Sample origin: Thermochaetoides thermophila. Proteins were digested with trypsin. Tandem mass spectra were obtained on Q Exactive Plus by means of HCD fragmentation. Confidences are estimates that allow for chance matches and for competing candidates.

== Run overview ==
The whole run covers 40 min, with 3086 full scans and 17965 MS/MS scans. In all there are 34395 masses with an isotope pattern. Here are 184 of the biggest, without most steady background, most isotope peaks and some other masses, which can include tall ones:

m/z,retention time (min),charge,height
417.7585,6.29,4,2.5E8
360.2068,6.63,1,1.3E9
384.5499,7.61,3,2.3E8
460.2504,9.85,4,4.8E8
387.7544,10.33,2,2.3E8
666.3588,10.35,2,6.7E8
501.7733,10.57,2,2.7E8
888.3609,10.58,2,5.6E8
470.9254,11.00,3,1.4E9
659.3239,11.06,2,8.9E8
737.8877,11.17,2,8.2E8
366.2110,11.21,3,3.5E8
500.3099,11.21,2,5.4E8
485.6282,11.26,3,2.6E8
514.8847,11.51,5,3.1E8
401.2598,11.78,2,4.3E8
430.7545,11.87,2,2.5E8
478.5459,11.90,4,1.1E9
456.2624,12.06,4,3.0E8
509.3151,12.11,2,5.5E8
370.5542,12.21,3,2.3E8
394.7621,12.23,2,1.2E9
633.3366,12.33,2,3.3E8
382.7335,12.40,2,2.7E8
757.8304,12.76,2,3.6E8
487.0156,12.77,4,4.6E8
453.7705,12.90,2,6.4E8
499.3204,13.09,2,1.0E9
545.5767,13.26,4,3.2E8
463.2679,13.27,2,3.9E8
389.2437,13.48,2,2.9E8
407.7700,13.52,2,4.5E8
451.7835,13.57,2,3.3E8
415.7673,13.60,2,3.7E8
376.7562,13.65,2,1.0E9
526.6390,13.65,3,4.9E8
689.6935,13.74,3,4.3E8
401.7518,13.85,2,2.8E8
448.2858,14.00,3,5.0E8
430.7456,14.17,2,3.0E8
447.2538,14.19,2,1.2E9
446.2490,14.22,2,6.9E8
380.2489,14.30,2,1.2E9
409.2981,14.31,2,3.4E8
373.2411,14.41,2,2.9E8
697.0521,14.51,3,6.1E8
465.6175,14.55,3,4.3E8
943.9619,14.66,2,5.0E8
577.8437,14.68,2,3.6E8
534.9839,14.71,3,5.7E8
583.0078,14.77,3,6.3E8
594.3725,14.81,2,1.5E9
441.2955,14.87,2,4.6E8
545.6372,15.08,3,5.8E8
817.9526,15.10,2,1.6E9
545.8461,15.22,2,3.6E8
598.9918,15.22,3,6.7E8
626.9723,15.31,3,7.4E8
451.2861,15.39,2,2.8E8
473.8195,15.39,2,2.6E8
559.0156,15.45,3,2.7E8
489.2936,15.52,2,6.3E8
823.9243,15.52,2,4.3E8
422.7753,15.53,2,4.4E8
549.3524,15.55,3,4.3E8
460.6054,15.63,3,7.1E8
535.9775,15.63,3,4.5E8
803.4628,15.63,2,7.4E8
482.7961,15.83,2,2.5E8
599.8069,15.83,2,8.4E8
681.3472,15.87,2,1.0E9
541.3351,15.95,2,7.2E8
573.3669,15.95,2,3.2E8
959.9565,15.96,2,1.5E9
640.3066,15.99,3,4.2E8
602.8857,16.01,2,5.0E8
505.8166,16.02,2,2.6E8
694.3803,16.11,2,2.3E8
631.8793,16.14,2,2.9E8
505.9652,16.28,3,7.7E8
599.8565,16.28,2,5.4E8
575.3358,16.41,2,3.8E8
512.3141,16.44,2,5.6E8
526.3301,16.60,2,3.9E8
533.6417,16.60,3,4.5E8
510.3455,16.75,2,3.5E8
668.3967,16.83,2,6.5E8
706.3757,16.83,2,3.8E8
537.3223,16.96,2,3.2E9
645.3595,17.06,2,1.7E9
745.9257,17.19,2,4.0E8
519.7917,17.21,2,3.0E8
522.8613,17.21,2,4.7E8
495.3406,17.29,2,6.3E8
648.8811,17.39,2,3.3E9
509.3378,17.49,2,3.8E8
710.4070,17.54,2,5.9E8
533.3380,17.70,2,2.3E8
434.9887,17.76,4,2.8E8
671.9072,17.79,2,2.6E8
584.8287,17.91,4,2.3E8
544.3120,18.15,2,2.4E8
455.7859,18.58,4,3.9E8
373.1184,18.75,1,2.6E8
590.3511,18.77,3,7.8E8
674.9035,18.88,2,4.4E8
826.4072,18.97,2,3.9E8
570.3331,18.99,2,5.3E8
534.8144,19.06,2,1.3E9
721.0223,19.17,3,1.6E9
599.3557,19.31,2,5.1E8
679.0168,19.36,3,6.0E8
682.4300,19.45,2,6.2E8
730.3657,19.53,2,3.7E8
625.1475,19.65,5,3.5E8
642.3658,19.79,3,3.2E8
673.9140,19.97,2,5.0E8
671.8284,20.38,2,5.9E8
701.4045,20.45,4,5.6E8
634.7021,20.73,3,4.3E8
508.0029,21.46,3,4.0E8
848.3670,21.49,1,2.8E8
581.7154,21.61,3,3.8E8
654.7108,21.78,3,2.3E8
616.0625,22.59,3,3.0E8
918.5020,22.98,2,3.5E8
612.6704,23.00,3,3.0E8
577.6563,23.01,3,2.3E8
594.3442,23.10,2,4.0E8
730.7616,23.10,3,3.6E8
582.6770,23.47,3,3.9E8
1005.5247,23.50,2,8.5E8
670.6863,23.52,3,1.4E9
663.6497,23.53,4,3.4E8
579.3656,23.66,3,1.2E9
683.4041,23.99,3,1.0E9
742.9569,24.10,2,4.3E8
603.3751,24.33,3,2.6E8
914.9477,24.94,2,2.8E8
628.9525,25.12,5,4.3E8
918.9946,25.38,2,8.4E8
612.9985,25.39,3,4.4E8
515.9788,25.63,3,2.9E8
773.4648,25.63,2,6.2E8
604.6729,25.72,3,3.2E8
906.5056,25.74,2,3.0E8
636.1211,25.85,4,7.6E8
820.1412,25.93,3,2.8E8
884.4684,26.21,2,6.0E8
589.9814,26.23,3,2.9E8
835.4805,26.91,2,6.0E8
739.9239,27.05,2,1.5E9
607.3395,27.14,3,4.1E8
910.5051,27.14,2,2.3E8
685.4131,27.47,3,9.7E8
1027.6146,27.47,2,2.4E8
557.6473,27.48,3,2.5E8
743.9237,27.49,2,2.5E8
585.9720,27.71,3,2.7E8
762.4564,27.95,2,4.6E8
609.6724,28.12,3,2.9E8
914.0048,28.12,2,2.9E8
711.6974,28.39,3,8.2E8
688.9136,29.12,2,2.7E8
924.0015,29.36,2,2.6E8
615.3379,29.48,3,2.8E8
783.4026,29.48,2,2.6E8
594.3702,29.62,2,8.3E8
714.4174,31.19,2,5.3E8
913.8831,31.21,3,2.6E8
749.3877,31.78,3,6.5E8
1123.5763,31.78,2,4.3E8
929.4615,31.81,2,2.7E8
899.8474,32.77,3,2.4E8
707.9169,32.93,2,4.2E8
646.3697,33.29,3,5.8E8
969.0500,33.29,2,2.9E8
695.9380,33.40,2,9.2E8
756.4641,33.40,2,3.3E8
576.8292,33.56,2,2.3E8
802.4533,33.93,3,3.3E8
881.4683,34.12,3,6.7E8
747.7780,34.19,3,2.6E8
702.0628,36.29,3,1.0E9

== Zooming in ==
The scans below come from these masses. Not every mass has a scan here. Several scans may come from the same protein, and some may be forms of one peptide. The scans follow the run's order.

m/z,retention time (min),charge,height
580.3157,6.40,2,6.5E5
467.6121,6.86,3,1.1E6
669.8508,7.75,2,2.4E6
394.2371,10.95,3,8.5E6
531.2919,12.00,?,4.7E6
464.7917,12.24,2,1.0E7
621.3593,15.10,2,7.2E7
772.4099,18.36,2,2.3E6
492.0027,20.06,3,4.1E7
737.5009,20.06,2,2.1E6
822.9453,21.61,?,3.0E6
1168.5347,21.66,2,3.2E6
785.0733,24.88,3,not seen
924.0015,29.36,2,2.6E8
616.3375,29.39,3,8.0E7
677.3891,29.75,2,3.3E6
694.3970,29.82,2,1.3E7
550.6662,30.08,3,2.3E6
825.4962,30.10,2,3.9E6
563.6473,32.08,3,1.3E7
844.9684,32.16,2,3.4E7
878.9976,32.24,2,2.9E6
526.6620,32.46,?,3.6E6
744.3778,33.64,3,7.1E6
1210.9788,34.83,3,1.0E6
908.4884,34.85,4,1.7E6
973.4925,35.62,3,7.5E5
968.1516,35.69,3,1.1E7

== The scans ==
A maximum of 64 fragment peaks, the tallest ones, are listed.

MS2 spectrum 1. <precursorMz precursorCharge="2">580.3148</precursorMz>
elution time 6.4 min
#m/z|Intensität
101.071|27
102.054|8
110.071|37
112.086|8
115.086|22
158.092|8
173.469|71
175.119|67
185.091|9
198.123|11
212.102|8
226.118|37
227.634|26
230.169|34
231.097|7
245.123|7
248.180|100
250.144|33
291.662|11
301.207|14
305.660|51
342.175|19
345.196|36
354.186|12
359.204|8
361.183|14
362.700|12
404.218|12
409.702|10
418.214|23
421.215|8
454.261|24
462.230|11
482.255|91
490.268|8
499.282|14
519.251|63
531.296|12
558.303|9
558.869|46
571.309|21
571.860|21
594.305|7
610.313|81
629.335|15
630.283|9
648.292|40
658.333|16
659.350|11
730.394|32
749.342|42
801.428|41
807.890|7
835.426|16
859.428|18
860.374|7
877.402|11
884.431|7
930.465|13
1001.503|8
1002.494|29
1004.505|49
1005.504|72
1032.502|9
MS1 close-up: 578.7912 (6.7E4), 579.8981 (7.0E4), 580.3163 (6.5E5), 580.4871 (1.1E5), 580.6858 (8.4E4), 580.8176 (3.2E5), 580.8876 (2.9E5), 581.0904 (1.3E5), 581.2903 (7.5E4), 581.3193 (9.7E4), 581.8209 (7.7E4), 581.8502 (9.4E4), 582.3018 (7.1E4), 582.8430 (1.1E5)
Fragment ions: 175.119 y1+ +R, 531.296 y4+ +ENL, 730.394 y6+ +QA, 859.428 y7+ +E, 301.207 b1+ +(+229.16)-A, 558.303 b3+ +EQ, 629.335 b4+ +A, 158.092 y1-NH3+, 421.215 y7-H2O++, 571.309 precursor-H2O++, 101.071 imm(Q), 102.054 imm(E), 112.086 imm(R-NH3), 230.169 tag ion
Candidate peptides:
1. (+229.16)-AEQAENLR	favoured

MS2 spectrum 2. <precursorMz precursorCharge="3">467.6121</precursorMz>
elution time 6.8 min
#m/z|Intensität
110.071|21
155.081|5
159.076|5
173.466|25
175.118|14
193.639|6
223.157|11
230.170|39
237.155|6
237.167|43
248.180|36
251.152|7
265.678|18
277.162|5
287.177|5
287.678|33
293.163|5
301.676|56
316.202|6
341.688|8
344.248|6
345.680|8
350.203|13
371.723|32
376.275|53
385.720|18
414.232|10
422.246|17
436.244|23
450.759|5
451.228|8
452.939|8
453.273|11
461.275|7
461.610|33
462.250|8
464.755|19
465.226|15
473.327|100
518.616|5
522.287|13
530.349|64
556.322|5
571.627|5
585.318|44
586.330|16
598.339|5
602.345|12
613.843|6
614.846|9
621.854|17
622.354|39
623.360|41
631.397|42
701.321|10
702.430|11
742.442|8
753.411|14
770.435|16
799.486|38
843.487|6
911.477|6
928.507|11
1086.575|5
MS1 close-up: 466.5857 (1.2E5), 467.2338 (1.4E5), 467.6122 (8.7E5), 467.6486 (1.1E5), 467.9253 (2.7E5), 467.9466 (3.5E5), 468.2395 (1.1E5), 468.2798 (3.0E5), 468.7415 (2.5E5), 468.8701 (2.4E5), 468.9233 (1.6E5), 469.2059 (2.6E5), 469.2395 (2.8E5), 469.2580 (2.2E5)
Fragment ions: 376.275 y1+ +K(+229.16), 473.327 y2+ +P, 237.167 y2++, 530.349 y3+ +G, 265.678 y3++, 631.397 y4+ +T, 316.202 y4++, 702.430 y5+ +A, 799.486 y6+ +P, 193.639 b1++ +(+229.16)-R, 237.155 b2++ +S, 602.345 b3+ +E, 301.676 b3++, 350.203 b4++ +P, 770.435 b5+ +A, 385.720 b5++, 436.244 b6++ +T, 928.507 b7+ +G, 464.755 b7++, 585.318 b3-NH3+, 293.163 b3-NH3++, 341.688 b4-NH3++, 753.411 b5-NH3+, 911.477 b7-NH3+, 742.442 a5+, 461.610 precursor-H2O+++, 155.081 int GP, 159.076 int TG, 230.170 tag ion
Candidate peptides:
1. (+229.16)-RSEPATGPK(+229.16)	secure

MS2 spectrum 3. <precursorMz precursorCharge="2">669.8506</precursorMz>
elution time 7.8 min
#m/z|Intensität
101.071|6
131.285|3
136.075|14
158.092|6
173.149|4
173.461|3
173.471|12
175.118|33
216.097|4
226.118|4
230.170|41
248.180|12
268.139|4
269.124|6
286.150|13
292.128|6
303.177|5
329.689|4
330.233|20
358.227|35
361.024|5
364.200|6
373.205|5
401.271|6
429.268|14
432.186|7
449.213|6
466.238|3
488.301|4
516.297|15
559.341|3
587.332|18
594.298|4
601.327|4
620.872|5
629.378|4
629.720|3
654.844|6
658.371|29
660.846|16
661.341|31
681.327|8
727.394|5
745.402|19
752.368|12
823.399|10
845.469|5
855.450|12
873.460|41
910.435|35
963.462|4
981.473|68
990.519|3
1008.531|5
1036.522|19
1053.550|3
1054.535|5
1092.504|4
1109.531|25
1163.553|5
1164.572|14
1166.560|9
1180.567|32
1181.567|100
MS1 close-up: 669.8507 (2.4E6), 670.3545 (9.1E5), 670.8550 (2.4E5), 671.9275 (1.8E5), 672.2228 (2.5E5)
Fragment ions: 175.118 y1+ +R, 303.177 y2+ +Q, 466.238 y3+ +Y, 594.298 y4+ +Q, 681.327 y5+ +S, 752.368 y6+ +A, 823.399 y7+ +A, 910.435 y8+ +S, 981.473 y9+ +A, 358.227 b1+ +(+229.16)-Q, 429.268 b2+ +A, 516.297 b3+ +S, 587.332 b4+ +A, 658.371 b5+ +A, 745.402 b6+ +S, 873.460 b7+ +Q, 1036.522 b8+ +Y, 1164.572 b9+ +Q, 158.092 y1-NH3+, 286.150 y2-NH3+, 449.213 y3-NH3+, 963.462 y9-H2O+, 727.394 b6-H2O+, 855.450 b7-H2O+, 330.233 a1+, 401.271 a2+, 488.301 a3+, 559.341 a4+, 845.469 a7+, 1008.531 a8+, 660.846 precursor-H2O++, 661.341 precursor-NH3++, 216.097 int SQ, 292.128 int QY, 101.071 imm(Q), 136.075 imm(Y), 230.170 tag ion
Candidate peptides:
1. (+229.16)-QASAASQYQR	secure

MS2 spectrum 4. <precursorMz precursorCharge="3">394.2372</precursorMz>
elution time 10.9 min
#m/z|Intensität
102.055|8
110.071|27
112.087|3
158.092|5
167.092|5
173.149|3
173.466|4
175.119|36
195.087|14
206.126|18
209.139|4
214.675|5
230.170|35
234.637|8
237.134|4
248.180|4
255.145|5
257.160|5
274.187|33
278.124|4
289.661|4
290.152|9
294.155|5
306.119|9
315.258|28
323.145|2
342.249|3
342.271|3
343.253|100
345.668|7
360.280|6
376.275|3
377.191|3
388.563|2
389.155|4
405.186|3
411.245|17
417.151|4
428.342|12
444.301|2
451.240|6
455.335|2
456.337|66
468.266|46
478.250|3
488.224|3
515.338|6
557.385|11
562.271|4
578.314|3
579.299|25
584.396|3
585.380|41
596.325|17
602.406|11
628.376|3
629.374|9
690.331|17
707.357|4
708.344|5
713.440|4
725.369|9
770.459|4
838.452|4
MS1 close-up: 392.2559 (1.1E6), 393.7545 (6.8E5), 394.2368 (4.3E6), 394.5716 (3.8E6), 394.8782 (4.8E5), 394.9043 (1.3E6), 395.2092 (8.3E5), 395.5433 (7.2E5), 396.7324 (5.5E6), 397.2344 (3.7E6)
Fragment ions: 175.119 y1+ +R, 274.187 y2+ +V, 411.245 y3+ +H, 206.126 y3++, 468.266 y4+ +G, 234.637 y4++, 596.325 y5+ +Q, 725.369 y6+ +E, 838.452 y7+ +I, 343.253 b1+ +(+229.16)-L, 456.337 b2+ +I, 585.380 b3+ +E, 713.440 b4+ +Q, 770.459 b5+ +G, 158.092 y1-NH3+, 257.160 y2-NH3+, 451.240 y4-NH3+, 579.299 y5-NH3+, 290.152 y5-NH3++, 707.357 y6-H2O+, 708.344 y6-NH3+, 315.258 a1+, 428.342 a2+, 557.385 a3+, 388.563 precursor-NH3+++, 167.092 int GH-CO, 195.087 int GH, 209.139 int HV-CO, 237.134 int HV, 294.155 int GHV, 323.145 int QGH, 102.055 imm(E), 110.071 imm(H), 112.087 imm(R-NH3), 230.170 tag ion
Candidate peptides:
1. (+229.16)-LIEQGHVR	secure

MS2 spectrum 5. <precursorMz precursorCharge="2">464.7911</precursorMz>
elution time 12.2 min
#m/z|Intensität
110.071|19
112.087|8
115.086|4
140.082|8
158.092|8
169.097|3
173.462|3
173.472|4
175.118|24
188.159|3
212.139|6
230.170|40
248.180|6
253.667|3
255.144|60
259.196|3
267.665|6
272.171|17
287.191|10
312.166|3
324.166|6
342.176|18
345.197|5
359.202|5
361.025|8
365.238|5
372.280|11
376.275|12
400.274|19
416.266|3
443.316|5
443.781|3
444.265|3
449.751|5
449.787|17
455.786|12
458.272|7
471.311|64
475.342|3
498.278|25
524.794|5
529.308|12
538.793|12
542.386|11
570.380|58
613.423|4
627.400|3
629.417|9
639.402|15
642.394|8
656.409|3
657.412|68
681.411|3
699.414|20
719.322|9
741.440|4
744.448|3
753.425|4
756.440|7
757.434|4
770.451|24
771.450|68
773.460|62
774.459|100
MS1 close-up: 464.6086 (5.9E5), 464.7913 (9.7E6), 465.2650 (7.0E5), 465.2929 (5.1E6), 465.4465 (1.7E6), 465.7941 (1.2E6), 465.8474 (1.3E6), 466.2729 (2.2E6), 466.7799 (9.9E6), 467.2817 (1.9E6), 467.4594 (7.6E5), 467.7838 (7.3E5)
Fragment ions: 175.118 y1+ +R, 272.171 y2+ +P, 359.202 y3+ +S, 458.272 y4+ +V, 529.308 y5+ +A, 642.394 y6+ +L, 287.191 b1+ +(+229.16)-G, 400.274 b2+ +L, 471.311 b3+ +A, 570.380 b4+ +V, 657.412 b5+ +S, 158.092 y1-NH3+, 255.144 y2-NH3+, 342.176 y3-NH3+, 639.402 b5-H2O+, 259.196 a1+, 372.280 a2+, 443.316 a3+, 542.386 a4+, 629.417 a5+, 455.786 precursor-H2O++, 112.087 imm(R-NH3), 230.170 tag ion
Candidate peptides:
1. (+229.16)-GLAVSPR	secure

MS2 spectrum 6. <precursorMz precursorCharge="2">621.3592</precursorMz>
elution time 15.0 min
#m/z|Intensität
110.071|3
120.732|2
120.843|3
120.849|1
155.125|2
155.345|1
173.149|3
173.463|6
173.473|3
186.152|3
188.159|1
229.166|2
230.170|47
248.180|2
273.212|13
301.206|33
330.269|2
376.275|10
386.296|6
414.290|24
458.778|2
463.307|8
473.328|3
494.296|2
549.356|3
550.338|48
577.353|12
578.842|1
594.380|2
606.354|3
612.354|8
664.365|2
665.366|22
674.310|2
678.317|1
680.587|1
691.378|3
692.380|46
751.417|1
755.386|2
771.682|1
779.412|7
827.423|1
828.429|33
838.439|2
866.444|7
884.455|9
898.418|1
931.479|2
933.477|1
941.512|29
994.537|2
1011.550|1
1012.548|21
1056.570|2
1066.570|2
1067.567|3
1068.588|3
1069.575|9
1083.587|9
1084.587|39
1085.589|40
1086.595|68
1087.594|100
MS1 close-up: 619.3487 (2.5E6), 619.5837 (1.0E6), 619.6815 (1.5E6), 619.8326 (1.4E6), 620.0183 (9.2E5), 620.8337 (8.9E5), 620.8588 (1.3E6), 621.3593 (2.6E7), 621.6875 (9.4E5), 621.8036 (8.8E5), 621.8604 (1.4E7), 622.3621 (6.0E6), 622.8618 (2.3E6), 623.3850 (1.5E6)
Fragment ions: 376.275 y1+ +K(+229.16), 463.307 y2+ +S, 550.338 y3+ +S, 665.366 y4+ +D, 828.429 y5+ +Y, 941.512 y6+ +L, 301.206 b1+ +(+229.16)-A, 414.290 b2+ +L, 577.353 b3+ +Y, 692.380 b4+ +D, 779.412 b5+ +S, 866.444 b6+ +S, 273.212 a1+, 386.296 a2+, 549.356 a3+, 751.417 a5+, 612.354 precursor-H2O++, 230.170 tag ion
Candidate peptides:
1. (+229.16)-ALYDSSK(+229.16)	secure

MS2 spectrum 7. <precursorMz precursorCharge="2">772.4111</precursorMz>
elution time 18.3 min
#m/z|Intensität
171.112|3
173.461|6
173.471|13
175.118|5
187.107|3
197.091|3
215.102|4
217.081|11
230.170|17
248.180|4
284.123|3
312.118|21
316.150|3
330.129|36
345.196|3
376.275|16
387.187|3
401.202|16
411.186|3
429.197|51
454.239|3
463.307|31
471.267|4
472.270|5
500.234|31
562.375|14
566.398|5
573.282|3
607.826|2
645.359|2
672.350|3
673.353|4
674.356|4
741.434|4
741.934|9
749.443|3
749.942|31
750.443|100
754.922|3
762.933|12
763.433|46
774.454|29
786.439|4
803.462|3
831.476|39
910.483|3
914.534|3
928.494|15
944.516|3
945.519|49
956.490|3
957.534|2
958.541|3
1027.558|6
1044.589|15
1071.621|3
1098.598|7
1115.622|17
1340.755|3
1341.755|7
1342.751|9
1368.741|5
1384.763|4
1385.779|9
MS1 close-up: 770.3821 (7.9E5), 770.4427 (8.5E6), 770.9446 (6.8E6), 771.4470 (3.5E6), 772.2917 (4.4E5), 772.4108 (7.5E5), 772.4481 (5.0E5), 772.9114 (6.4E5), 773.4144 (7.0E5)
Fragment ions: 376.275 y1+ +K(+229.16), 463.307 y2+ +S, 562.375 y3+ +V, 774.454 y5+ +PD, 831.476 y6+ +G, 945.519 y7+ +N, 1044.589 y8+ +V, 1115.622 y9+ +A, 215.102 b2+ +(+42.01)-AT, 330.129 b3+ +D, 429.197 b4+ +V, 500.234 b5+ +A, 928.494 y7-NH3+, 1027.558 y8-NH3+, 1098.598 y9-NH3+, 197.091 b2-H2O+, 312.118 b3-H2O+, 411.186 b4-H2O+, 187.107 a2+, 401.202 a4+, 171.112 int VA, 217.081 int TD, 316.150 int TDV, 387.187 int TDVA, 230.170 tag ion
Candidate peptides:
1. (+42.01)-ATDVAVNGPDVSK(+229.16)	secure

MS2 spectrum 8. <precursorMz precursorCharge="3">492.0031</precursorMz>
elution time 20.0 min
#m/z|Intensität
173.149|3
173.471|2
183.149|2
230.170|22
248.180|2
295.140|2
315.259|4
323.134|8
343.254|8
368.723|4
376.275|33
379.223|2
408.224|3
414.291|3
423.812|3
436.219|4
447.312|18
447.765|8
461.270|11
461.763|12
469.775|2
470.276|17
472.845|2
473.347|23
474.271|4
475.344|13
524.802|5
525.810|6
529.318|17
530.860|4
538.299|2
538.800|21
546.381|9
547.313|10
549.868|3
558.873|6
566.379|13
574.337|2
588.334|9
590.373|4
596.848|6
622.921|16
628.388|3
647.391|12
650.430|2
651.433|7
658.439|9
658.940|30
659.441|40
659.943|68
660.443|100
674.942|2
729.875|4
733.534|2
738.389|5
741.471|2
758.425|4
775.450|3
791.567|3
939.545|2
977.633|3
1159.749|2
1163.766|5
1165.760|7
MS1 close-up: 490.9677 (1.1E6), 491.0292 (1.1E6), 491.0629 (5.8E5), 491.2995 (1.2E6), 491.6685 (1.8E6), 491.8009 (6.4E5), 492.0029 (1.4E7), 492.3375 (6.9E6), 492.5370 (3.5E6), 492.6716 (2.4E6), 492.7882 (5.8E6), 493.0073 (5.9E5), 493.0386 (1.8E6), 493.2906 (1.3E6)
Fragment ions: 376.275 y1+ +K(+229.16), 733.534 y2+ +K(+229.16), 423.812 y3++ +I, 473.347 y4++ +V, 530.860 y5++ +D, 566.379 y6++ +A, 343.254 b1+ +(+229.16)-L, 414.291 b2+ +A, 529.318 b3+ +D, 628.388 b4+ +V, 741.471 b5+ +I, 549.868 b6++ +K(+229.16), 315.259 a1+, 230.170 tag ion
Candidate peptides:
1. (+229.16)-LADVIK(+229.16)K(+229.16)	secure

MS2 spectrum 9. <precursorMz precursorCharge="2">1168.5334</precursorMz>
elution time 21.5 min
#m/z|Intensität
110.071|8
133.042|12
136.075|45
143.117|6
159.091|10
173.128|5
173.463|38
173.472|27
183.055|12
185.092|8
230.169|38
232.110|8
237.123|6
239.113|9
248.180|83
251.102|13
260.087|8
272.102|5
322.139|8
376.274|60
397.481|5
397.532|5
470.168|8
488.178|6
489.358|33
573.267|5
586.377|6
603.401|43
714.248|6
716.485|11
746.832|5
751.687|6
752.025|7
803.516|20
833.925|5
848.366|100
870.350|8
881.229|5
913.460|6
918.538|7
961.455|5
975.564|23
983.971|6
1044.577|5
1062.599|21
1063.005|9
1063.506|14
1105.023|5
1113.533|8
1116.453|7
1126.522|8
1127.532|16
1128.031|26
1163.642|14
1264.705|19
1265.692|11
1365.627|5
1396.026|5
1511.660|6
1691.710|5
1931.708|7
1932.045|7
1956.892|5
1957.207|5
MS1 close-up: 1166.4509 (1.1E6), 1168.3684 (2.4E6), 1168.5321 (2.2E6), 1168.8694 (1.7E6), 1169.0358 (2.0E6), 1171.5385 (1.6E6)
Fragment ions: none made
Candidate peptides: not identified

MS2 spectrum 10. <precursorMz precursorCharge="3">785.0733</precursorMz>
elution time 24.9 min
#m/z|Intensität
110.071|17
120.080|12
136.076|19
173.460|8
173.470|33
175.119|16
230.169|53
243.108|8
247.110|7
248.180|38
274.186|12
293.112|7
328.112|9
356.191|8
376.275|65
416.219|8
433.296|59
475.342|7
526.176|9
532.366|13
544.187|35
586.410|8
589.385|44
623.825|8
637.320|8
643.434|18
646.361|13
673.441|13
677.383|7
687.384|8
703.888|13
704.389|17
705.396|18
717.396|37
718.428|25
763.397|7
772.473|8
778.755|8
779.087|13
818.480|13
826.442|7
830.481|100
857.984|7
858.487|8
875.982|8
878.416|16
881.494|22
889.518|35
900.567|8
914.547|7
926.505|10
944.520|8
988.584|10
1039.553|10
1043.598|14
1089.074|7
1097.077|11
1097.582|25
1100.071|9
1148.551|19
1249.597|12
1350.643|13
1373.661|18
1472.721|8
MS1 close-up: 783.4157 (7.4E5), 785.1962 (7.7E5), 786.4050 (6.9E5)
Fragment ions: 376.275 y1+ +K(+229.16), 433.296 y2+ +G, 532.366 y3+ +V, 589.385 y4+ +G, 718.428 y5+ +E, 881.494 y6+ +Y, 646.361 b4+, 717.396 b5+ +A, 830.481 b6+ +L, 1373.661 b11+, 1472.721 b12+ +V, 328.112 int PN(+0.98)D, 544.187 int PN(+0.98)DTD, 136.076 imm(Y), 230.169 tag ion
Candidate peptides:
1. (+229.16)-SEISALPN(+0.98)DTDVYEGVGK(+229.16)	probable

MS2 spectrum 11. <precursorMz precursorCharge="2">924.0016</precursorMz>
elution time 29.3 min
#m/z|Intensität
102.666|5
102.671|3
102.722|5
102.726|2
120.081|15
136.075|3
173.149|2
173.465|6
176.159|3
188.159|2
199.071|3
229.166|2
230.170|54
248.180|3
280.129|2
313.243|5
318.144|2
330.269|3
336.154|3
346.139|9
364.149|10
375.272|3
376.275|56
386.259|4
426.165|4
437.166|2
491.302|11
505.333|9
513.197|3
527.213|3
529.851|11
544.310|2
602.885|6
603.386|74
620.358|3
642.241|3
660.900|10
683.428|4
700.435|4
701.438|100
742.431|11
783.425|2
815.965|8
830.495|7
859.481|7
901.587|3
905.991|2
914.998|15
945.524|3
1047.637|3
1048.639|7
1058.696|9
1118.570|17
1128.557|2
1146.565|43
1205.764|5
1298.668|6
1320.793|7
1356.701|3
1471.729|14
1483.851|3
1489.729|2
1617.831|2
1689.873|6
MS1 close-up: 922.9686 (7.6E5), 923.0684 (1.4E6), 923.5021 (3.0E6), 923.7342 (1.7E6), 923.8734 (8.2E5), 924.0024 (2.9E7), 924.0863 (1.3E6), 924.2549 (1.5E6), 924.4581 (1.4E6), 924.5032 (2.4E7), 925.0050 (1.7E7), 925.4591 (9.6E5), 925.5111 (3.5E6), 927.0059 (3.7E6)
Fragment ions: 376.275 y1+ +K(+229.16), 491.302 y2+ +D, 701.438 y4+ +PL, 1058.696 y5+ +K(+229.16), 529.851 y5++, 1205.764 y6+ +F, 603.386 y6++, 1320.793 y7+ +D, 660.900 y7++, 1483.851 y8+ +Y, 742.431 y8++, 815.965 y9++ +F, 859.481 y10++ +S, 364.149 b3+ +(+42.01)-SSF, 527.213 b4+ +Y, 642.241 b5+ +D, 1146.565 b7+ +FK(+229.16), 1356.701 b9+ +PL, 1471.729 b10+ +D, 683.428 y4-H2O+, 199.071 b2-H2O+, 346.139 b3-H2O+, 1128.557 b7-H2O+, 336.154 a3+, 1118.570 a7+, 914.998 precursor-H2O++, 426.165 int FYD, 505.333 int FK(+229.16), 513.197 int SFYD, 620.358 int DFK(+229.16), 783.425 int YDFK(+229.16), 120.081 imm(F), 136.075 imm(Y), 230.170 tag ion
Candidate peptides:
1. (+42.01)-SSFYDFK(+229.16)PLDK(+229.16)	secure

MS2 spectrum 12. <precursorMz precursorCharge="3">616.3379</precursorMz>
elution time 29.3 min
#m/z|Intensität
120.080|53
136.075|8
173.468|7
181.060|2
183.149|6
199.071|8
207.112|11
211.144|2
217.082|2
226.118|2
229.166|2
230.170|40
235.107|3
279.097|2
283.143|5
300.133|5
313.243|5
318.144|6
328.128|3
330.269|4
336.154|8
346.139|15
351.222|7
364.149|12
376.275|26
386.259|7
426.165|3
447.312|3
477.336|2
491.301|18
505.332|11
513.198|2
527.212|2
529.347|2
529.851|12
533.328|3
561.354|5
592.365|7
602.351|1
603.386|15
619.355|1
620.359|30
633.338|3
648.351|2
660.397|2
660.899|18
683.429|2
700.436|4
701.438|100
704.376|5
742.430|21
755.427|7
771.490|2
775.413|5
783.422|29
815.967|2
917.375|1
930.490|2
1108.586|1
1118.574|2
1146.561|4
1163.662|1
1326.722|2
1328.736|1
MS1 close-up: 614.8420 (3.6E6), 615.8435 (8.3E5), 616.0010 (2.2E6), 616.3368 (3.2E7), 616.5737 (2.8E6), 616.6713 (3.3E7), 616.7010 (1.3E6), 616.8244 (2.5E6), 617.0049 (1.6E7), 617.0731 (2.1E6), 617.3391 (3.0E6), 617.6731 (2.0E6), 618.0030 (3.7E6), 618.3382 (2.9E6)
The same neutral mass as scan 11, in a different charge state and at about the same time. Recurring here: that scan's y1+, y2+, y4+, y5++, y6++, y7++, y8++ and y9++.
Fragment ions: 376.275 y1+ +K(+229.16), 491.301 y2+ +D, 701.438 y4+ +PL, 351.222 y4++, 529.851 y5++ +K(+229.16), 603.386 y6++ +F, 660.899 y7++ +D, 742.430 y8++ +Y, 815.967 y9++ +F, 217.082 b2+ +(+42.01)-SS, 364.149 b3+ +F, 527.212 b4+ +Y, 1146.561 b7+ +DFK(+229.16), 683.429 y4-H2O+, 199.071 b2-H2O+, 346.139 b3-H2O+, 336.154 a3+, 1118.574 a7+, 183.149 int PL-CO, 207.112 int SF-CO, 211.144 int PL, 235.107 int SF, 279.097 int YD, 426.165 int FYD, 477.336 int FK(+229.16)-CO, 505.332 int FK(+229.16), 513.198 int SFYD, 620.359 int DFK(+229.16), 783.422 int YDFK(+229.16), 120.080 imm(F), 136.075 imm(Y), 230.170 tag ion
Candidate peptides:
1. (+42.01)-SSFYDFK(+229.16)PLDK(+229.16)	secure

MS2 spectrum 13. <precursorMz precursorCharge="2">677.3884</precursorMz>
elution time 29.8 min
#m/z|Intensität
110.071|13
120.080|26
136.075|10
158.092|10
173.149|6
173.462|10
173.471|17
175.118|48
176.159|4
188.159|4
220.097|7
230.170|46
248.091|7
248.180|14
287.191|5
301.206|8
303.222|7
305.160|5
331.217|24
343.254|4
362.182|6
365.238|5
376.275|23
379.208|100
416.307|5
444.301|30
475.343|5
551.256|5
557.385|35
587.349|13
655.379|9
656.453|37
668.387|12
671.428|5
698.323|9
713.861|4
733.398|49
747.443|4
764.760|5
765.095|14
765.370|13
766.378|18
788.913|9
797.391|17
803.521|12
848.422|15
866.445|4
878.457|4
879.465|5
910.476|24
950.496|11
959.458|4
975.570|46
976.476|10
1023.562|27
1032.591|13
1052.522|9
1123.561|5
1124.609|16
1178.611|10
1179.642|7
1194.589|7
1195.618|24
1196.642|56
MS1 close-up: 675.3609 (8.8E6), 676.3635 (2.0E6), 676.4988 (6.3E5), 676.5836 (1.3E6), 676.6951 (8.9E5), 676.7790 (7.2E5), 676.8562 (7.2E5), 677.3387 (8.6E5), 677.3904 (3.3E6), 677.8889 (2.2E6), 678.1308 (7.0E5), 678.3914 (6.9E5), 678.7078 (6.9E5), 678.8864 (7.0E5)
Fragment ions: 175.118 y1+ +R, 379.208 y3+ +GF, 551.256 y5+ +GD, 698.323 y6+ +F, 797.391 y7+ +V, 910.476 y8+ +I, 1023.562 y9+ +I, 331.217 b1+ +(+229.16)-T, 444.301 b2+ +I, 557.385 b3+ +I, 656.453 b4+ +V, 803.521 b5+ +F, 975.570 b7+ +GD, 1032.591 b8+ +G, 158.092 y1-NH3+, 305.160 y2-NH3+, 362.182 y3-NH3+, 303.222 a1+, 416.307 a2+, 668.387 precursor-H2O++, 120.080 imm(F), 230.170 tag ion
Candidate peptides:
1. (+229.16)-TIIVFGDGFR	secure

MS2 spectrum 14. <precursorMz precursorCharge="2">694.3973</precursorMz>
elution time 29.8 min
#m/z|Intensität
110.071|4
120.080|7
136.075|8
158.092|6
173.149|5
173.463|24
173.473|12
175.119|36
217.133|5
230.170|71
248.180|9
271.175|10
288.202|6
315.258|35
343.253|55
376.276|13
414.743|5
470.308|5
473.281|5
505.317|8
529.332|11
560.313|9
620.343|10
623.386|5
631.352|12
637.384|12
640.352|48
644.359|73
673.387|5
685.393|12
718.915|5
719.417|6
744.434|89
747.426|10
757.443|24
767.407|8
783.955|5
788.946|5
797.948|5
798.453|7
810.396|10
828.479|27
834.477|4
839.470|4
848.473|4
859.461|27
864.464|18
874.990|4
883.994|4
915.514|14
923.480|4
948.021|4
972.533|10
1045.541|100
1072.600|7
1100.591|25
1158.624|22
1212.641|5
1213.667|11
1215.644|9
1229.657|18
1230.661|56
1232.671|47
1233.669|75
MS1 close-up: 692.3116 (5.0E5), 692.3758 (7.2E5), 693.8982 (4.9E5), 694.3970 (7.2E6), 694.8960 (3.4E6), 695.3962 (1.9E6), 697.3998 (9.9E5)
Fragment ions: 175.119 y1+ +R, 288.202 y2+ +L, 473.281 y4+ +GQ, 560.313 y5+ +S, 631.352 y6+ +A, 744.434 y7+ +L, 859.461 y8+ +D, 1045.541 y9+ +W, 343.253 b1+ +(+229.16)-I, 529.332 b2+ +W, 644.359 b3+ +D, 757.443 b4+ +L, 828.479 b5+ +A, 915.514 b6+ +S, 972.533 b7+ +G, 1100.591 b8+ +Q, 1213.667 b9+ +L, 158.092 y1-NH3+, 271.175 y2-NH3+, 315.258 a1+, 1072.600 a8+, 685.393 precursor-H2O++, 230.170 tag ion
Candidate peptides:
1. (+229.16)-IWDLASGQLR	secure

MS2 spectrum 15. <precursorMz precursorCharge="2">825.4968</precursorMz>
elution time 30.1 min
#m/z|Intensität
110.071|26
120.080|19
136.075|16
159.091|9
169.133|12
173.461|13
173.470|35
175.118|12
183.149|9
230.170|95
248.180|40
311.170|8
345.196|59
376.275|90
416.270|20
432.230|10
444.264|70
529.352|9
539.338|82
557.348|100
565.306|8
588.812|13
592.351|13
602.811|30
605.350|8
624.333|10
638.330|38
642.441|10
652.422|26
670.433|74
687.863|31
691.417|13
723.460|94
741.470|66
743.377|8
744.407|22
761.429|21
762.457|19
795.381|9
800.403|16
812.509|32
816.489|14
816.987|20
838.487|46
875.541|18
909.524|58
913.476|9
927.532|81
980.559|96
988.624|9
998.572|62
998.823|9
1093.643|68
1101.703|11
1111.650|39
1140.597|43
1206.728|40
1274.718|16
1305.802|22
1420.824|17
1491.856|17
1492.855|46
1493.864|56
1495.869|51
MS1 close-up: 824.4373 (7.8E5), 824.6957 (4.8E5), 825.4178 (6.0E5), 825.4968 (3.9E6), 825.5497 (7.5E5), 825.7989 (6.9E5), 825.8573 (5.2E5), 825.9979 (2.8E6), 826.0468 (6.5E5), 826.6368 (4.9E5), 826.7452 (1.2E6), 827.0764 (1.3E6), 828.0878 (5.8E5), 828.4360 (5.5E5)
Fragment ions: 376.275 y1+ +K(+229.16), 539.338 y2+ +Y, 652.422 y3+ +I, 723.460 y4+ +A, 838.487 y5+ +D, 909.524 y6+ +A, 980.559 y7+ +A, 1093.643 y8+ +L, 1206.728 y9+ +L, 1305.802 y10+ +V, 345.196 b1+ +(+229.16)-D, 444.264 b2+ +V, 557.348 b3+ +L, 670.433 b4+ +L, 741.470 b5+ +A, 812.509 b6+ +A, 927.532 b7+ +D, 998.572 b8+ +A, 1111.650 b9+ +I, 1274.718 b10+ +Y, 416.270 a2+, 529.352 a3+, 642.441 a4+, 816.489 precursor-H2O++, 816.987 precursor-NH3++, 136.075 imm(Y), 230.170 tag ion
Candidate peptides:
1. (+229.16)-DVLLAADAIYK(+229.16)	secure

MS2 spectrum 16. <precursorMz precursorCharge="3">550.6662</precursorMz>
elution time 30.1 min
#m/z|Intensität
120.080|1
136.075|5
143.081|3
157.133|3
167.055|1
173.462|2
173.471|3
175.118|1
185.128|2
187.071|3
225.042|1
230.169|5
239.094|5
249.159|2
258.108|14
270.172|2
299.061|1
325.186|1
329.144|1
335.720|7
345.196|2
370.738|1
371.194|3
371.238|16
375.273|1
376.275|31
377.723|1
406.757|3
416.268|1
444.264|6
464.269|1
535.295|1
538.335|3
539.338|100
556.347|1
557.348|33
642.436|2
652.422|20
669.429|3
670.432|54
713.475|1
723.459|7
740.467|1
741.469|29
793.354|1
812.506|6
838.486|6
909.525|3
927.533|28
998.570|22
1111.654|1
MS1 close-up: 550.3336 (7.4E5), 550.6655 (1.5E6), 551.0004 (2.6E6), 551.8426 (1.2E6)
The same neutral mass as scan 15, in a different charge state and at about the same time. Recurring here: scan 15's b8+, b9+, y1+, y2+, y3+, y4+, y5+ and y6+.
Fragment ions: 376.275 y1+ +K(+229.16), 539.338 y2+ +Y, 270.172 y2++, 652.422 y3+ +I, 723.459 y4+ +A, 838.486 y5+ +D, 909.525 y6+ +A, 345.196 b1+ +(+229.16)-D, 444.264 b2+ +V, 557.348 b3+ +L, 670.432 b4+ +L, 741.469 b5+ +A, 812.506 b6+ +A, 927.533 b7+ +D, 998.570 b8+ +A, 1111.654 b9+ +I, 416.268 a2+, 642.436 a4+, 713.475 a5+, 143.081 int AA, 157.133 int LA-CO, 185.128 int LA, 187.071 int AD, 258.108 int AAD, 329.144 int AADA, 371.194 int LAAD, 136.075 imm(Y), 230.169 tag ion
Candidate peptides:
1. (+229.16)-DVLLAADAIYK(+229.16)	secure

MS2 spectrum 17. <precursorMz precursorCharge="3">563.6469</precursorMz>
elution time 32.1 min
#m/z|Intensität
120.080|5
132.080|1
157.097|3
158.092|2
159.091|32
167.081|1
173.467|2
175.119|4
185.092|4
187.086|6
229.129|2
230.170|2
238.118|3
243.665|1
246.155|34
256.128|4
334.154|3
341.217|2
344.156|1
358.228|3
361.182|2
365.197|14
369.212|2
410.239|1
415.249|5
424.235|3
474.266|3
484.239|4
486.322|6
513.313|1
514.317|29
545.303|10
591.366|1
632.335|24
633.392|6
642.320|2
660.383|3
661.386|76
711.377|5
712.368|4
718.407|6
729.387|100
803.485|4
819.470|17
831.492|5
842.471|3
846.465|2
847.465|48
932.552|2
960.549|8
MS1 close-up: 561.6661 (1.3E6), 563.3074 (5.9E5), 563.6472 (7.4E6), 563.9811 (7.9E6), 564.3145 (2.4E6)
Fragment ions: 175.119 y1+ +R, 246.155 y2+ +A, 361.182 y3+ +D, 474.266 y4+ +I, 545.303 y5+ +A, 632.335 y6+ +S, 729.387 y7+ +P, 365.197 y7++, 842.471 y8+ +I, 358.228 b1+ +(+229.16)-Q, 415.249 b2+ +G, 514.317 b3+ +V, 661.386 b4+ +F, 847.465 b5+ +W, 960.549 b6+ +I, 158.092 y1-NH3+, 229.129 y2-NH3+, 344.156 y3-NH3+, 711.377 y7-H2O+, 712.368 y7-NH3+, 486.322 a3+, 633.392 a4+, 819.470 a5+, 932.552 a6+, 157.097 int GV, 167.081 int PS-H2O, 185.092 int PS, 238.118 int PSA-H2O, 256.128 int PSA, 334.154 int FW, 369.212 int IPSA, 484.239 int PSAID, 120.080 imm(F), 159.091 imm(W), 230.170 tag ion
Candidate peptides:
1. (+229.16)-QGVFWIPSAIDAR	secure

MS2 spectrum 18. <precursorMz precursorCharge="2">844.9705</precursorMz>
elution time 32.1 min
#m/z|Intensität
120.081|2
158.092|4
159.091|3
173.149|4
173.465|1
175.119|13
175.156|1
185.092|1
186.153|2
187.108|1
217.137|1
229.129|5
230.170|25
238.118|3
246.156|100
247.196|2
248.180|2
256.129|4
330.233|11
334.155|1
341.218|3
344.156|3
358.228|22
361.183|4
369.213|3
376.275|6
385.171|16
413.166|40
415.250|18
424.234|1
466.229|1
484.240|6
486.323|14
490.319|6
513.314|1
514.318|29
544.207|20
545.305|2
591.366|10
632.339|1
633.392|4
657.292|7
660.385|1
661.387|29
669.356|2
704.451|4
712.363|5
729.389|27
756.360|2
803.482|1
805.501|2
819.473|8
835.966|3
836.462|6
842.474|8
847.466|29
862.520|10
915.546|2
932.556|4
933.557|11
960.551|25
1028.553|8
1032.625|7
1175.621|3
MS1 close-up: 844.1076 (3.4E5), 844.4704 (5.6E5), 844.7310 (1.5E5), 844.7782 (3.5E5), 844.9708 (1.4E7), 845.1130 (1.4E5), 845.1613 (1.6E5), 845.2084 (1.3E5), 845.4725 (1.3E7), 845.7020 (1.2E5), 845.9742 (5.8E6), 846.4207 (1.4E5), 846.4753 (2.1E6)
Same neutral mass as scan 17, at another charge and at about the same time. Recurring here: that scan's b6+, y1+, y2+, y3+, y5+, y6+, y7+ and y8+.
Fragment ions: 175.119 y1+ +R, 246.156 y2+ +A, 361.183 y3+ +D, 545.305 y5+ +AI, 632.339 y6+ +S, 729.389 y7+ +P, 842.474 y8+ +I, 1028.553 y9+ +W, 1175.621 y10+ +F, 358.228 b1+ +(+229.16)-Q, 415.250 b2+ +G, 514.318 b3+ +V, 661.387 b4+ +F, 847.466 b5+ +W, 960.551 b6+ +I, 158.092 y1-NH3+, 229.129 y2-NH3+, 344.156 y3-NH3+, 712.363 y7-NH3+, 330.233 a1+, 486.323 a3+, 633.392 a4+, 819.473 a5+, 932.556 a6+, 835.966 precursor-H2O++, 836.462 precursor-NH3++, 185.092 int PS, 238.118 int PSA-H2O, 256.129 int PSA, 334.155 int FW, 369.213 int IPSA, 484.240 int PSAID, 120.081 imm(F), 159.091 imm(W), 230.170 tag ion
Candidate peptides:
1. (+229.16)-QGVFWIPSAIDAR	secure

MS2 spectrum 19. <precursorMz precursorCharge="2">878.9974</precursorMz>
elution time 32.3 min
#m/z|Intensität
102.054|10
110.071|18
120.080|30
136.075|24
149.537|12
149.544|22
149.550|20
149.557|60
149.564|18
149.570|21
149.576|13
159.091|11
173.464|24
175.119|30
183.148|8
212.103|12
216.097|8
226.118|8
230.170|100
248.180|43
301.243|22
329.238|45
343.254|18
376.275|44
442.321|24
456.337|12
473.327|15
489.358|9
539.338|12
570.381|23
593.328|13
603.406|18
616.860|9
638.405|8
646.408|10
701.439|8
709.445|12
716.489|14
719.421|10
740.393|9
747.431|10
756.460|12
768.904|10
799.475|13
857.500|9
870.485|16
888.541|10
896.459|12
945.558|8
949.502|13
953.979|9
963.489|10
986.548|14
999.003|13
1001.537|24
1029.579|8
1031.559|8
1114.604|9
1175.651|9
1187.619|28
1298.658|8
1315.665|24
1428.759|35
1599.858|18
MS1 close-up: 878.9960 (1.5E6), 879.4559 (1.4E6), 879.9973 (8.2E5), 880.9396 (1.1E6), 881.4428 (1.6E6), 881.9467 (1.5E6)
Fragment ions: 175.119 y1+ +R, 1001.537 y9+, 1187.619 y10+ +W, 1315.665 y11+ +Q, 1428.759 y12+ +I, 329.238 b1+ +(+229.16)-V, 442.321 b2+ +I, 570.381 b3+ +Q, 756.460 b4+ +W, 857.500 b5+ +T, 986.548 b6+ +E, 1114.604 b7+ +Q, 1298.658 y11-NH3+, 301.243 a1+, 870.485 precursor-NH3++, 102.054 imm(E), 159.091 imm(W), 230.170 tag ion
Candidate peptides:
1. (+229.16)-VIQWTEQAANLVR	secure

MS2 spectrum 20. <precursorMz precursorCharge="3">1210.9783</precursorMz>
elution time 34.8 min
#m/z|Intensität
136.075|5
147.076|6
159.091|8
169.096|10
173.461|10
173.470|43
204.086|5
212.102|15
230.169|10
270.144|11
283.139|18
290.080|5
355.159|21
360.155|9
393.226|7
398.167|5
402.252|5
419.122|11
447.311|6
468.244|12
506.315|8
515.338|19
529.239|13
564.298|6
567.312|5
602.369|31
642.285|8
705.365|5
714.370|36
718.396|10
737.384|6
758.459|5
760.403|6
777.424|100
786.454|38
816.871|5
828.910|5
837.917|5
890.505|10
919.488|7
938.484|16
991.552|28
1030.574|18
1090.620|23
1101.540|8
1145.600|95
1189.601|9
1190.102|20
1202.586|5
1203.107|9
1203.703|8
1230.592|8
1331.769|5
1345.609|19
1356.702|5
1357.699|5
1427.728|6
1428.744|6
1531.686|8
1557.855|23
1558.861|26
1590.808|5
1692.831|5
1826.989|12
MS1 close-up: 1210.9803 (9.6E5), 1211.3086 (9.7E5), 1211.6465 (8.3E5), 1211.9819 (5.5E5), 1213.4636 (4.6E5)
Fragment ions: 393.226 y3+ +AFR, 777.424 y7+, 890.505 y8+ +I, 991.552 y9+ +T, 1090.620 y10+ +V, 1203.703 y11+ +I, 1331.769 y12+ +Q, 1557.855 y14+ +PE, 1826.989 y17+ +PAT, 402.252 b2+ +(+229.16)-TA, 515.338 b3+ +L, 602.369 b4+ +S, 786.454 b6+ +PS, 1030.574 b8+ +PF, 1145.600 b9+ +D, 1356.702 b11+ +PN, 1427.728 b12+ +A, 1590.808 b13+ +Y, 760.403 y7-NH3+, 758.459 a6+, 169.096 int PA, 212.102 int PN, 270.144 int PAT, 283.139 int PNA, 355.159 int PEQ, 360.155 int PFD, 398.167 int DPNA, 468.244 int PEQI, 567.312 int PEQIV, 642.285 int PFDPNA, 136.075 imm(Y), 230.169 tag ion, 1357.699 b11+ isotope, 1558.861 y14+ isotope
Candidate peptides:
1. (+229.16)-TALSPSPFDPNAYTLPATPEQIVTIPSSIAFR	secure

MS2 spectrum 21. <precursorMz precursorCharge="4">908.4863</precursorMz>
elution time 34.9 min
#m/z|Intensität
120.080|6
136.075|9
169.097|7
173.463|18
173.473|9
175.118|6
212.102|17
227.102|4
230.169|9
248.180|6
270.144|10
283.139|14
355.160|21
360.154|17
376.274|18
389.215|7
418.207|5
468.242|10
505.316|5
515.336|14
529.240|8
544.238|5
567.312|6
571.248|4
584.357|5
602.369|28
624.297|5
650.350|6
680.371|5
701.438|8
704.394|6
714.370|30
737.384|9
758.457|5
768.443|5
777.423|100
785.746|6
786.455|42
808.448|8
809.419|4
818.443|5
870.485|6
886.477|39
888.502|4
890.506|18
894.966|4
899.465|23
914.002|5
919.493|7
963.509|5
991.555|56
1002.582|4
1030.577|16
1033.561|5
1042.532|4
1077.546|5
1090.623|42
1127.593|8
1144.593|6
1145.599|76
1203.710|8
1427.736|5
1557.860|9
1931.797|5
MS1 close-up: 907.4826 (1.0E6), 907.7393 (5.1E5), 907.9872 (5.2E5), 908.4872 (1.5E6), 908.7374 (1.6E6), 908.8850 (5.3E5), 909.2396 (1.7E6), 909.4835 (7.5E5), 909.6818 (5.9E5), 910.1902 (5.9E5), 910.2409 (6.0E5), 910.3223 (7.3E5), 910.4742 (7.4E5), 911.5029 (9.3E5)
The same neutral mass as scan 20, at another charge and at about the same time. Shared peaks include that scan's b9+, b12+, y7+, y8+, y9+, y10+, y11+ and y14+.
Fragment ions: 175.118 y1+ +R, 680.371 y6+, 777.423 y7+ +P, 389.215 y7++, 890.506 y8+ +I, 991.555 y9+ +T, 1090.623 y10+ +V, 1203.710 y11+ +I, 1557.860 y14+ +PEQ, 914.002 y17++ +PAT, 515.336 b3+ +(+229.16)-TAL, 602.369 b4+ +S, 786.455 b6+ +PS, 1030.577 b8+ +PF, 1145.599 b9+ +D, 1427.736 b12+ +PNA, 584.357 b4-H2O+, 768.443 b6-H2O+, 1127.593 b9-H2O+, 758.457 a6+, 1002.582 a8+, 169.097 int PA, 212.102 int PN, 227.102 int PE, 270.144 int PAT, 283.139 int PNA, 355.160 int PEQ, 360.154 int PFD, 468.242 int PEQI, 544.238 int PSPFD, 567.312 int PEQIV, 571.248 int PFDPN, 624.297 int PATPEQ, 120.080 imm(F), 136.075 imm(Y), 230.169 tag ion
Candidate peptides:
1. (+229.16)-TALSPSPFDPNAYTLPATPEQIVTIPSSIAFR	probable

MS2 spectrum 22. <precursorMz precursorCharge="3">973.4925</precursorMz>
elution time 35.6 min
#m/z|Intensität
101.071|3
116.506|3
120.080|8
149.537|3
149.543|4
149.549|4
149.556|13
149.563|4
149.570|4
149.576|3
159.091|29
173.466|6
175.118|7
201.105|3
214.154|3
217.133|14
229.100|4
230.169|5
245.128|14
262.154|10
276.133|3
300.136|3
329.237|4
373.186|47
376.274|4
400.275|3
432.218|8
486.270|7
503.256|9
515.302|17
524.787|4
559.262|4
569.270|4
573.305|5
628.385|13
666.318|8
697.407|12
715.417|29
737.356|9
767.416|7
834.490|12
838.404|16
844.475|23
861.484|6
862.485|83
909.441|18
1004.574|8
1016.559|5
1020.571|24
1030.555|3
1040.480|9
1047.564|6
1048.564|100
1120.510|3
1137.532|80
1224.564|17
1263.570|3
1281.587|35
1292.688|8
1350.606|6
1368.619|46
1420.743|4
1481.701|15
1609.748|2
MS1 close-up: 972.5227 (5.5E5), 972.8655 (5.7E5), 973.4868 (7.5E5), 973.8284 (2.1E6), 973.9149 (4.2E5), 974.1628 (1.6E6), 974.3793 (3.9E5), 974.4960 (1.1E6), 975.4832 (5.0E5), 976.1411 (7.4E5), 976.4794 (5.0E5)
Fragment ions: 175.118 y1+ +R, 432.218 y4+ +GAE, 503.256 y5+ +A, 666.318 y6+ +Y, 737.356 y7+ +A, 838.404 y8+ +T, 909.441 y9+ +A, 1040.480 y10+ +M, 1137.532 y11+ +P, 569.270 y11++, 1224.564 y12+ +S, 1281.587 y13+ +G, 1368.619 y14+ +S, 1481.701 y15+ +L, 1609.748 y16+ +Q, 329.237 b1+ +(+229.16)-V, 400.275 b2+ +A, 515.302 b3+ +D, 628.385 b4+ +I, 715.417 b5+ +S, 862.485 b6+ +F, 1048.564 b7+ +W, 1120.510 y11-NH3+, 1263.570 y13-H2O+, 1350.606 y14-H2O+, 697.407 b5-H2O+, 844.475 b6-H2O+, 1030.555 b7-H2O+, 834.490 a6+, 1020.571 a7+, 201.105 int PM-CO, 229.100 int PM, 276.133 int FQ, 300.136 int WP(+15.99), 101.071 imm(Q), 120.080 imm(F), 159.091 imm(W), 230.169 tag ion
Candidate peptides:
1. (+229.16)-VADISFWP(+15.99)FQLSGSPMATAYAGAER with an M+1 precursor	probable

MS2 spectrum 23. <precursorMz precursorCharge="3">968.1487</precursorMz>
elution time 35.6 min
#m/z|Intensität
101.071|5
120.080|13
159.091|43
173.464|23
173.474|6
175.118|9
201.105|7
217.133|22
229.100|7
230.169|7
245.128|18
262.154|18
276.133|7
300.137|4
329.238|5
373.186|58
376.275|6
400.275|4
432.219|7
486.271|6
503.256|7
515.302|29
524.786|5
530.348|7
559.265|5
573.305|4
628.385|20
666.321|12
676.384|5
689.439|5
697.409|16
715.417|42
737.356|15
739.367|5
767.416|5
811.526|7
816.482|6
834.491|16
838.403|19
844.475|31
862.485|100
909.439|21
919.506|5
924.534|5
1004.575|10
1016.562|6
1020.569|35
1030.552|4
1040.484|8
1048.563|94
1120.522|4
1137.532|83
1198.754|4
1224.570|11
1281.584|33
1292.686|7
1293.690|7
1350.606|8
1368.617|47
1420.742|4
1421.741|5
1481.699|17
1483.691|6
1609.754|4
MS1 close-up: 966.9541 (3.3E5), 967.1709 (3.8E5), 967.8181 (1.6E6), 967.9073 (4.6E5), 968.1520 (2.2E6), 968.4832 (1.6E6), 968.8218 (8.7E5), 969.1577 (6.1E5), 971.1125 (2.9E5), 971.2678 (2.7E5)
Fragment ions: 175.118 y1+ +R, 432.219 y4+ +GAE, 503.256 y5+ +A, 666.321 y6+ +Y, 737.356 y7+ +A, 838.403 y8+ +T, 909.439 y9+ +A, 1040.484 y10+ +M, 1137.532 y11+ +P, 1224.570 y12+ +S, 1281.584 y13+ +G, 1368.617 y14+ +S, 1481.699 y15+ +L, 1609.754 y16+ +Q, 329.238 b1+ +(+229.16)-V, 400.275 b2+ +A, 515.302 b3+ +D, 628.385 b4+ +I, 715.417 b5+ +S, 862.485 b6+ +F, 1048.563 b7+ +W, 1292.686 b9+ +PF, 1420.742 b10+ +Q, 1350.606 y14-H2O+, 697.409 b5-H2O+, 844.475 b6-H2O+, 1030.552 b7-H2O+, 834.491 a6+, 1020.569 a7+, 201.105 int PM-CO, 217.133 int PF-CO, 229.100 int PM, 245.128 int PF, 276.133 int FQ, 300.137 int PMA, 373.186 int PFQ, 486.271 int PFQL, 559.265 int WPFQ, 573.305 int PFQLS, 101.071 imm(Q), 120.080 imm(F), 159.091 imm(W), 230.169 tag ion, 1293.690 b9+ isotope, 1421.741 b10+ isotope
Candidate peptides:
1. (+229.16)-VADISFWPFQLSGSPMATAYAGAER with an M+1 precursor	secure

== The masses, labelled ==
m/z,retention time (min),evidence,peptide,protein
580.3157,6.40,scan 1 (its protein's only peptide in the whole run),(+229.16)-AEQAENLR (uncertain),"Uncharacterized protein (G0SBN6), if the peptide is right (rests on one peptide)"
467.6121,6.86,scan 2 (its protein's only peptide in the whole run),(+229.16)-RSEPATGPK(+229.16),Zn(2)-C6 fungal-type domain-containing protein (G0S884) (rests on one peptide)
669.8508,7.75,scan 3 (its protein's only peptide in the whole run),(+229.16)-QASAASQYQR,Mitochondrial import inner membrane translocase subunit TIM16 (G0S956) (rests on one peptide)
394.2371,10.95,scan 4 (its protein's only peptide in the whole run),(+229.16)-LIEQGHVR,U3 small nucleolar ribonucleoprotein protein IMP3 (G0SDL4) (rests on one peptide)
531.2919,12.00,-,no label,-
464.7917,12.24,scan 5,(+229.16)-GLAVSPR,Pre-mRNA-splicing factor PRP46 (G0S066)
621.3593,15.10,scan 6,(+229.16)-ALYDSSK(+229.16),Uncharacterized protein (G0SAW6)
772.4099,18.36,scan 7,(+42.01)-ATDVAVNGPDVSK(+229.16),Pre-mRNA-splicing factor PRP46 (G0S066)
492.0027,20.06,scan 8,(+229.16)-LADVIK(+229.16)K(+229.16),Uncharacterized protein (G0SAW6)
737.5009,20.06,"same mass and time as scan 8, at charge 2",(+229.16)-LADVIK(+229.16)K(+229.16),Uncharacterized protein (G0SAW6)
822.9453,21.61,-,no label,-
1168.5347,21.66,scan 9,no label,-
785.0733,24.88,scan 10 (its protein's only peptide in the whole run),(+229.16)-SEISALPN(+0.98)DTDVYEGVGK(+229.16),Uncharacterized protein (G0RZI1) (rests on one peptide)
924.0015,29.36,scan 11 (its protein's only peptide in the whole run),(+42.01)-SSFYDFK(+229.16)PLDK(+229.16),Glutathione peroxidase (G0S830) (rests on one peptide)
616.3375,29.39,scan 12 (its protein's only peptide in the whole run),(+42.01)-SSFYDFK(+229.16)PLDK(+229.16),Glutathione peroxidase (G0S830) (rests on one peptide)
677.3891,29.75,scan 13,(+229.16)-TIIVFGDGFR,"glucan 1,3-beta-glucosidase (G0SA91)"
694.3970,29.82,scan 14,(+229.16)-IWDLASGQLR,Pre-mRNA-splicing factor PRP46 (G0S066)
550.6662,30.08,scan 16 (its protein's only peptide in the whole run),(+229.16)-DVLLAADAIYK(+229.16),Methyltransferase type 11 domain-containing protein (G0RY59) (rests on one peptide)
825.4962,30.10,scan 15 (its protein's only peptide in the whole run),(+229.16)-DVLLAADAIYK(+229.16),Methyltransferase type 11 domain-containing protein (G0RY59) (rests on one peptide)
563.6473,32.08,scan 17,(+229.16)-QGVFWIPSAIDAR,Uncharacterized protein (G0SAW6)
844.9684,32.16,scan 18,(+229.16)-QGVFWIPSAIDAR,Uncharacterized protein (G0SAW6)
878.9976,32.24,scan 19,(+229.16)-VIQWTEQAANLVR,"glucan 1,3-beta-glucosidase (G0SA91)"
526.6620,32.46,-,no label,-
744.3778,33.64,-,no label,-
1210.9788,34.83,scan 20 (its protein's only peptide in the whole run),(+229.16)-TALSPSPFDPNAYTLPATPEQIVTIPSSIAFR,"NADPH:adrenodoxin oxidoreductase, mitochondrial (G0S649) (rests on one peptide)"
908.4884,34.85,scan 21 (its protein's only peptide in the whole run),(+229.16)-TALSPSPFDPNAYTLPATPEQIVTIPSSIAFR,"NADPH:adrenodoxin oxidoreductase, mitochondrial (G0S649) (rests on one peptide)"
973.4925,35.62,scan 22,(+229.16)-VADISFWP(+15.99)FQLSGSPMATAYAGAER with an M+1 precursor,Uncharacterized protein (G0SAW6)
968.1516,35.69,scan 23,(+229.16)-VADISFWPFQLSGSPMATAYAGAER with an M+1 precursor,Uncharacterized protein (G0SAW6)

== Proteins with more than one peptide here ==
- Scans 5, 7 and 14: 3 peptides of Pre-mRNA-splicing factor PRP46 (CTHT_0008910, G0S066, Chaetomium thermophilum). These scans cover residues 2-14, 213-222 and 234-240 of its 496 residues.
- Scans 6, 8, 17, 18, 22 and 23: 4 peptides of Uncharacterized protein (CTHT_0048040, G0SAW6, Chaetomium thermophilum). These scans cover residues 241-253, 392-398 and 603-634 of its 651 residues.
- Scans 13 and 19: 2 peptides of glucan 1,3-beta-glucosidase (CTHT_0041420, G0SA91, Chaetomium thermophilum). These scans cover residues 594-606 and 615-624 of its 823 residues.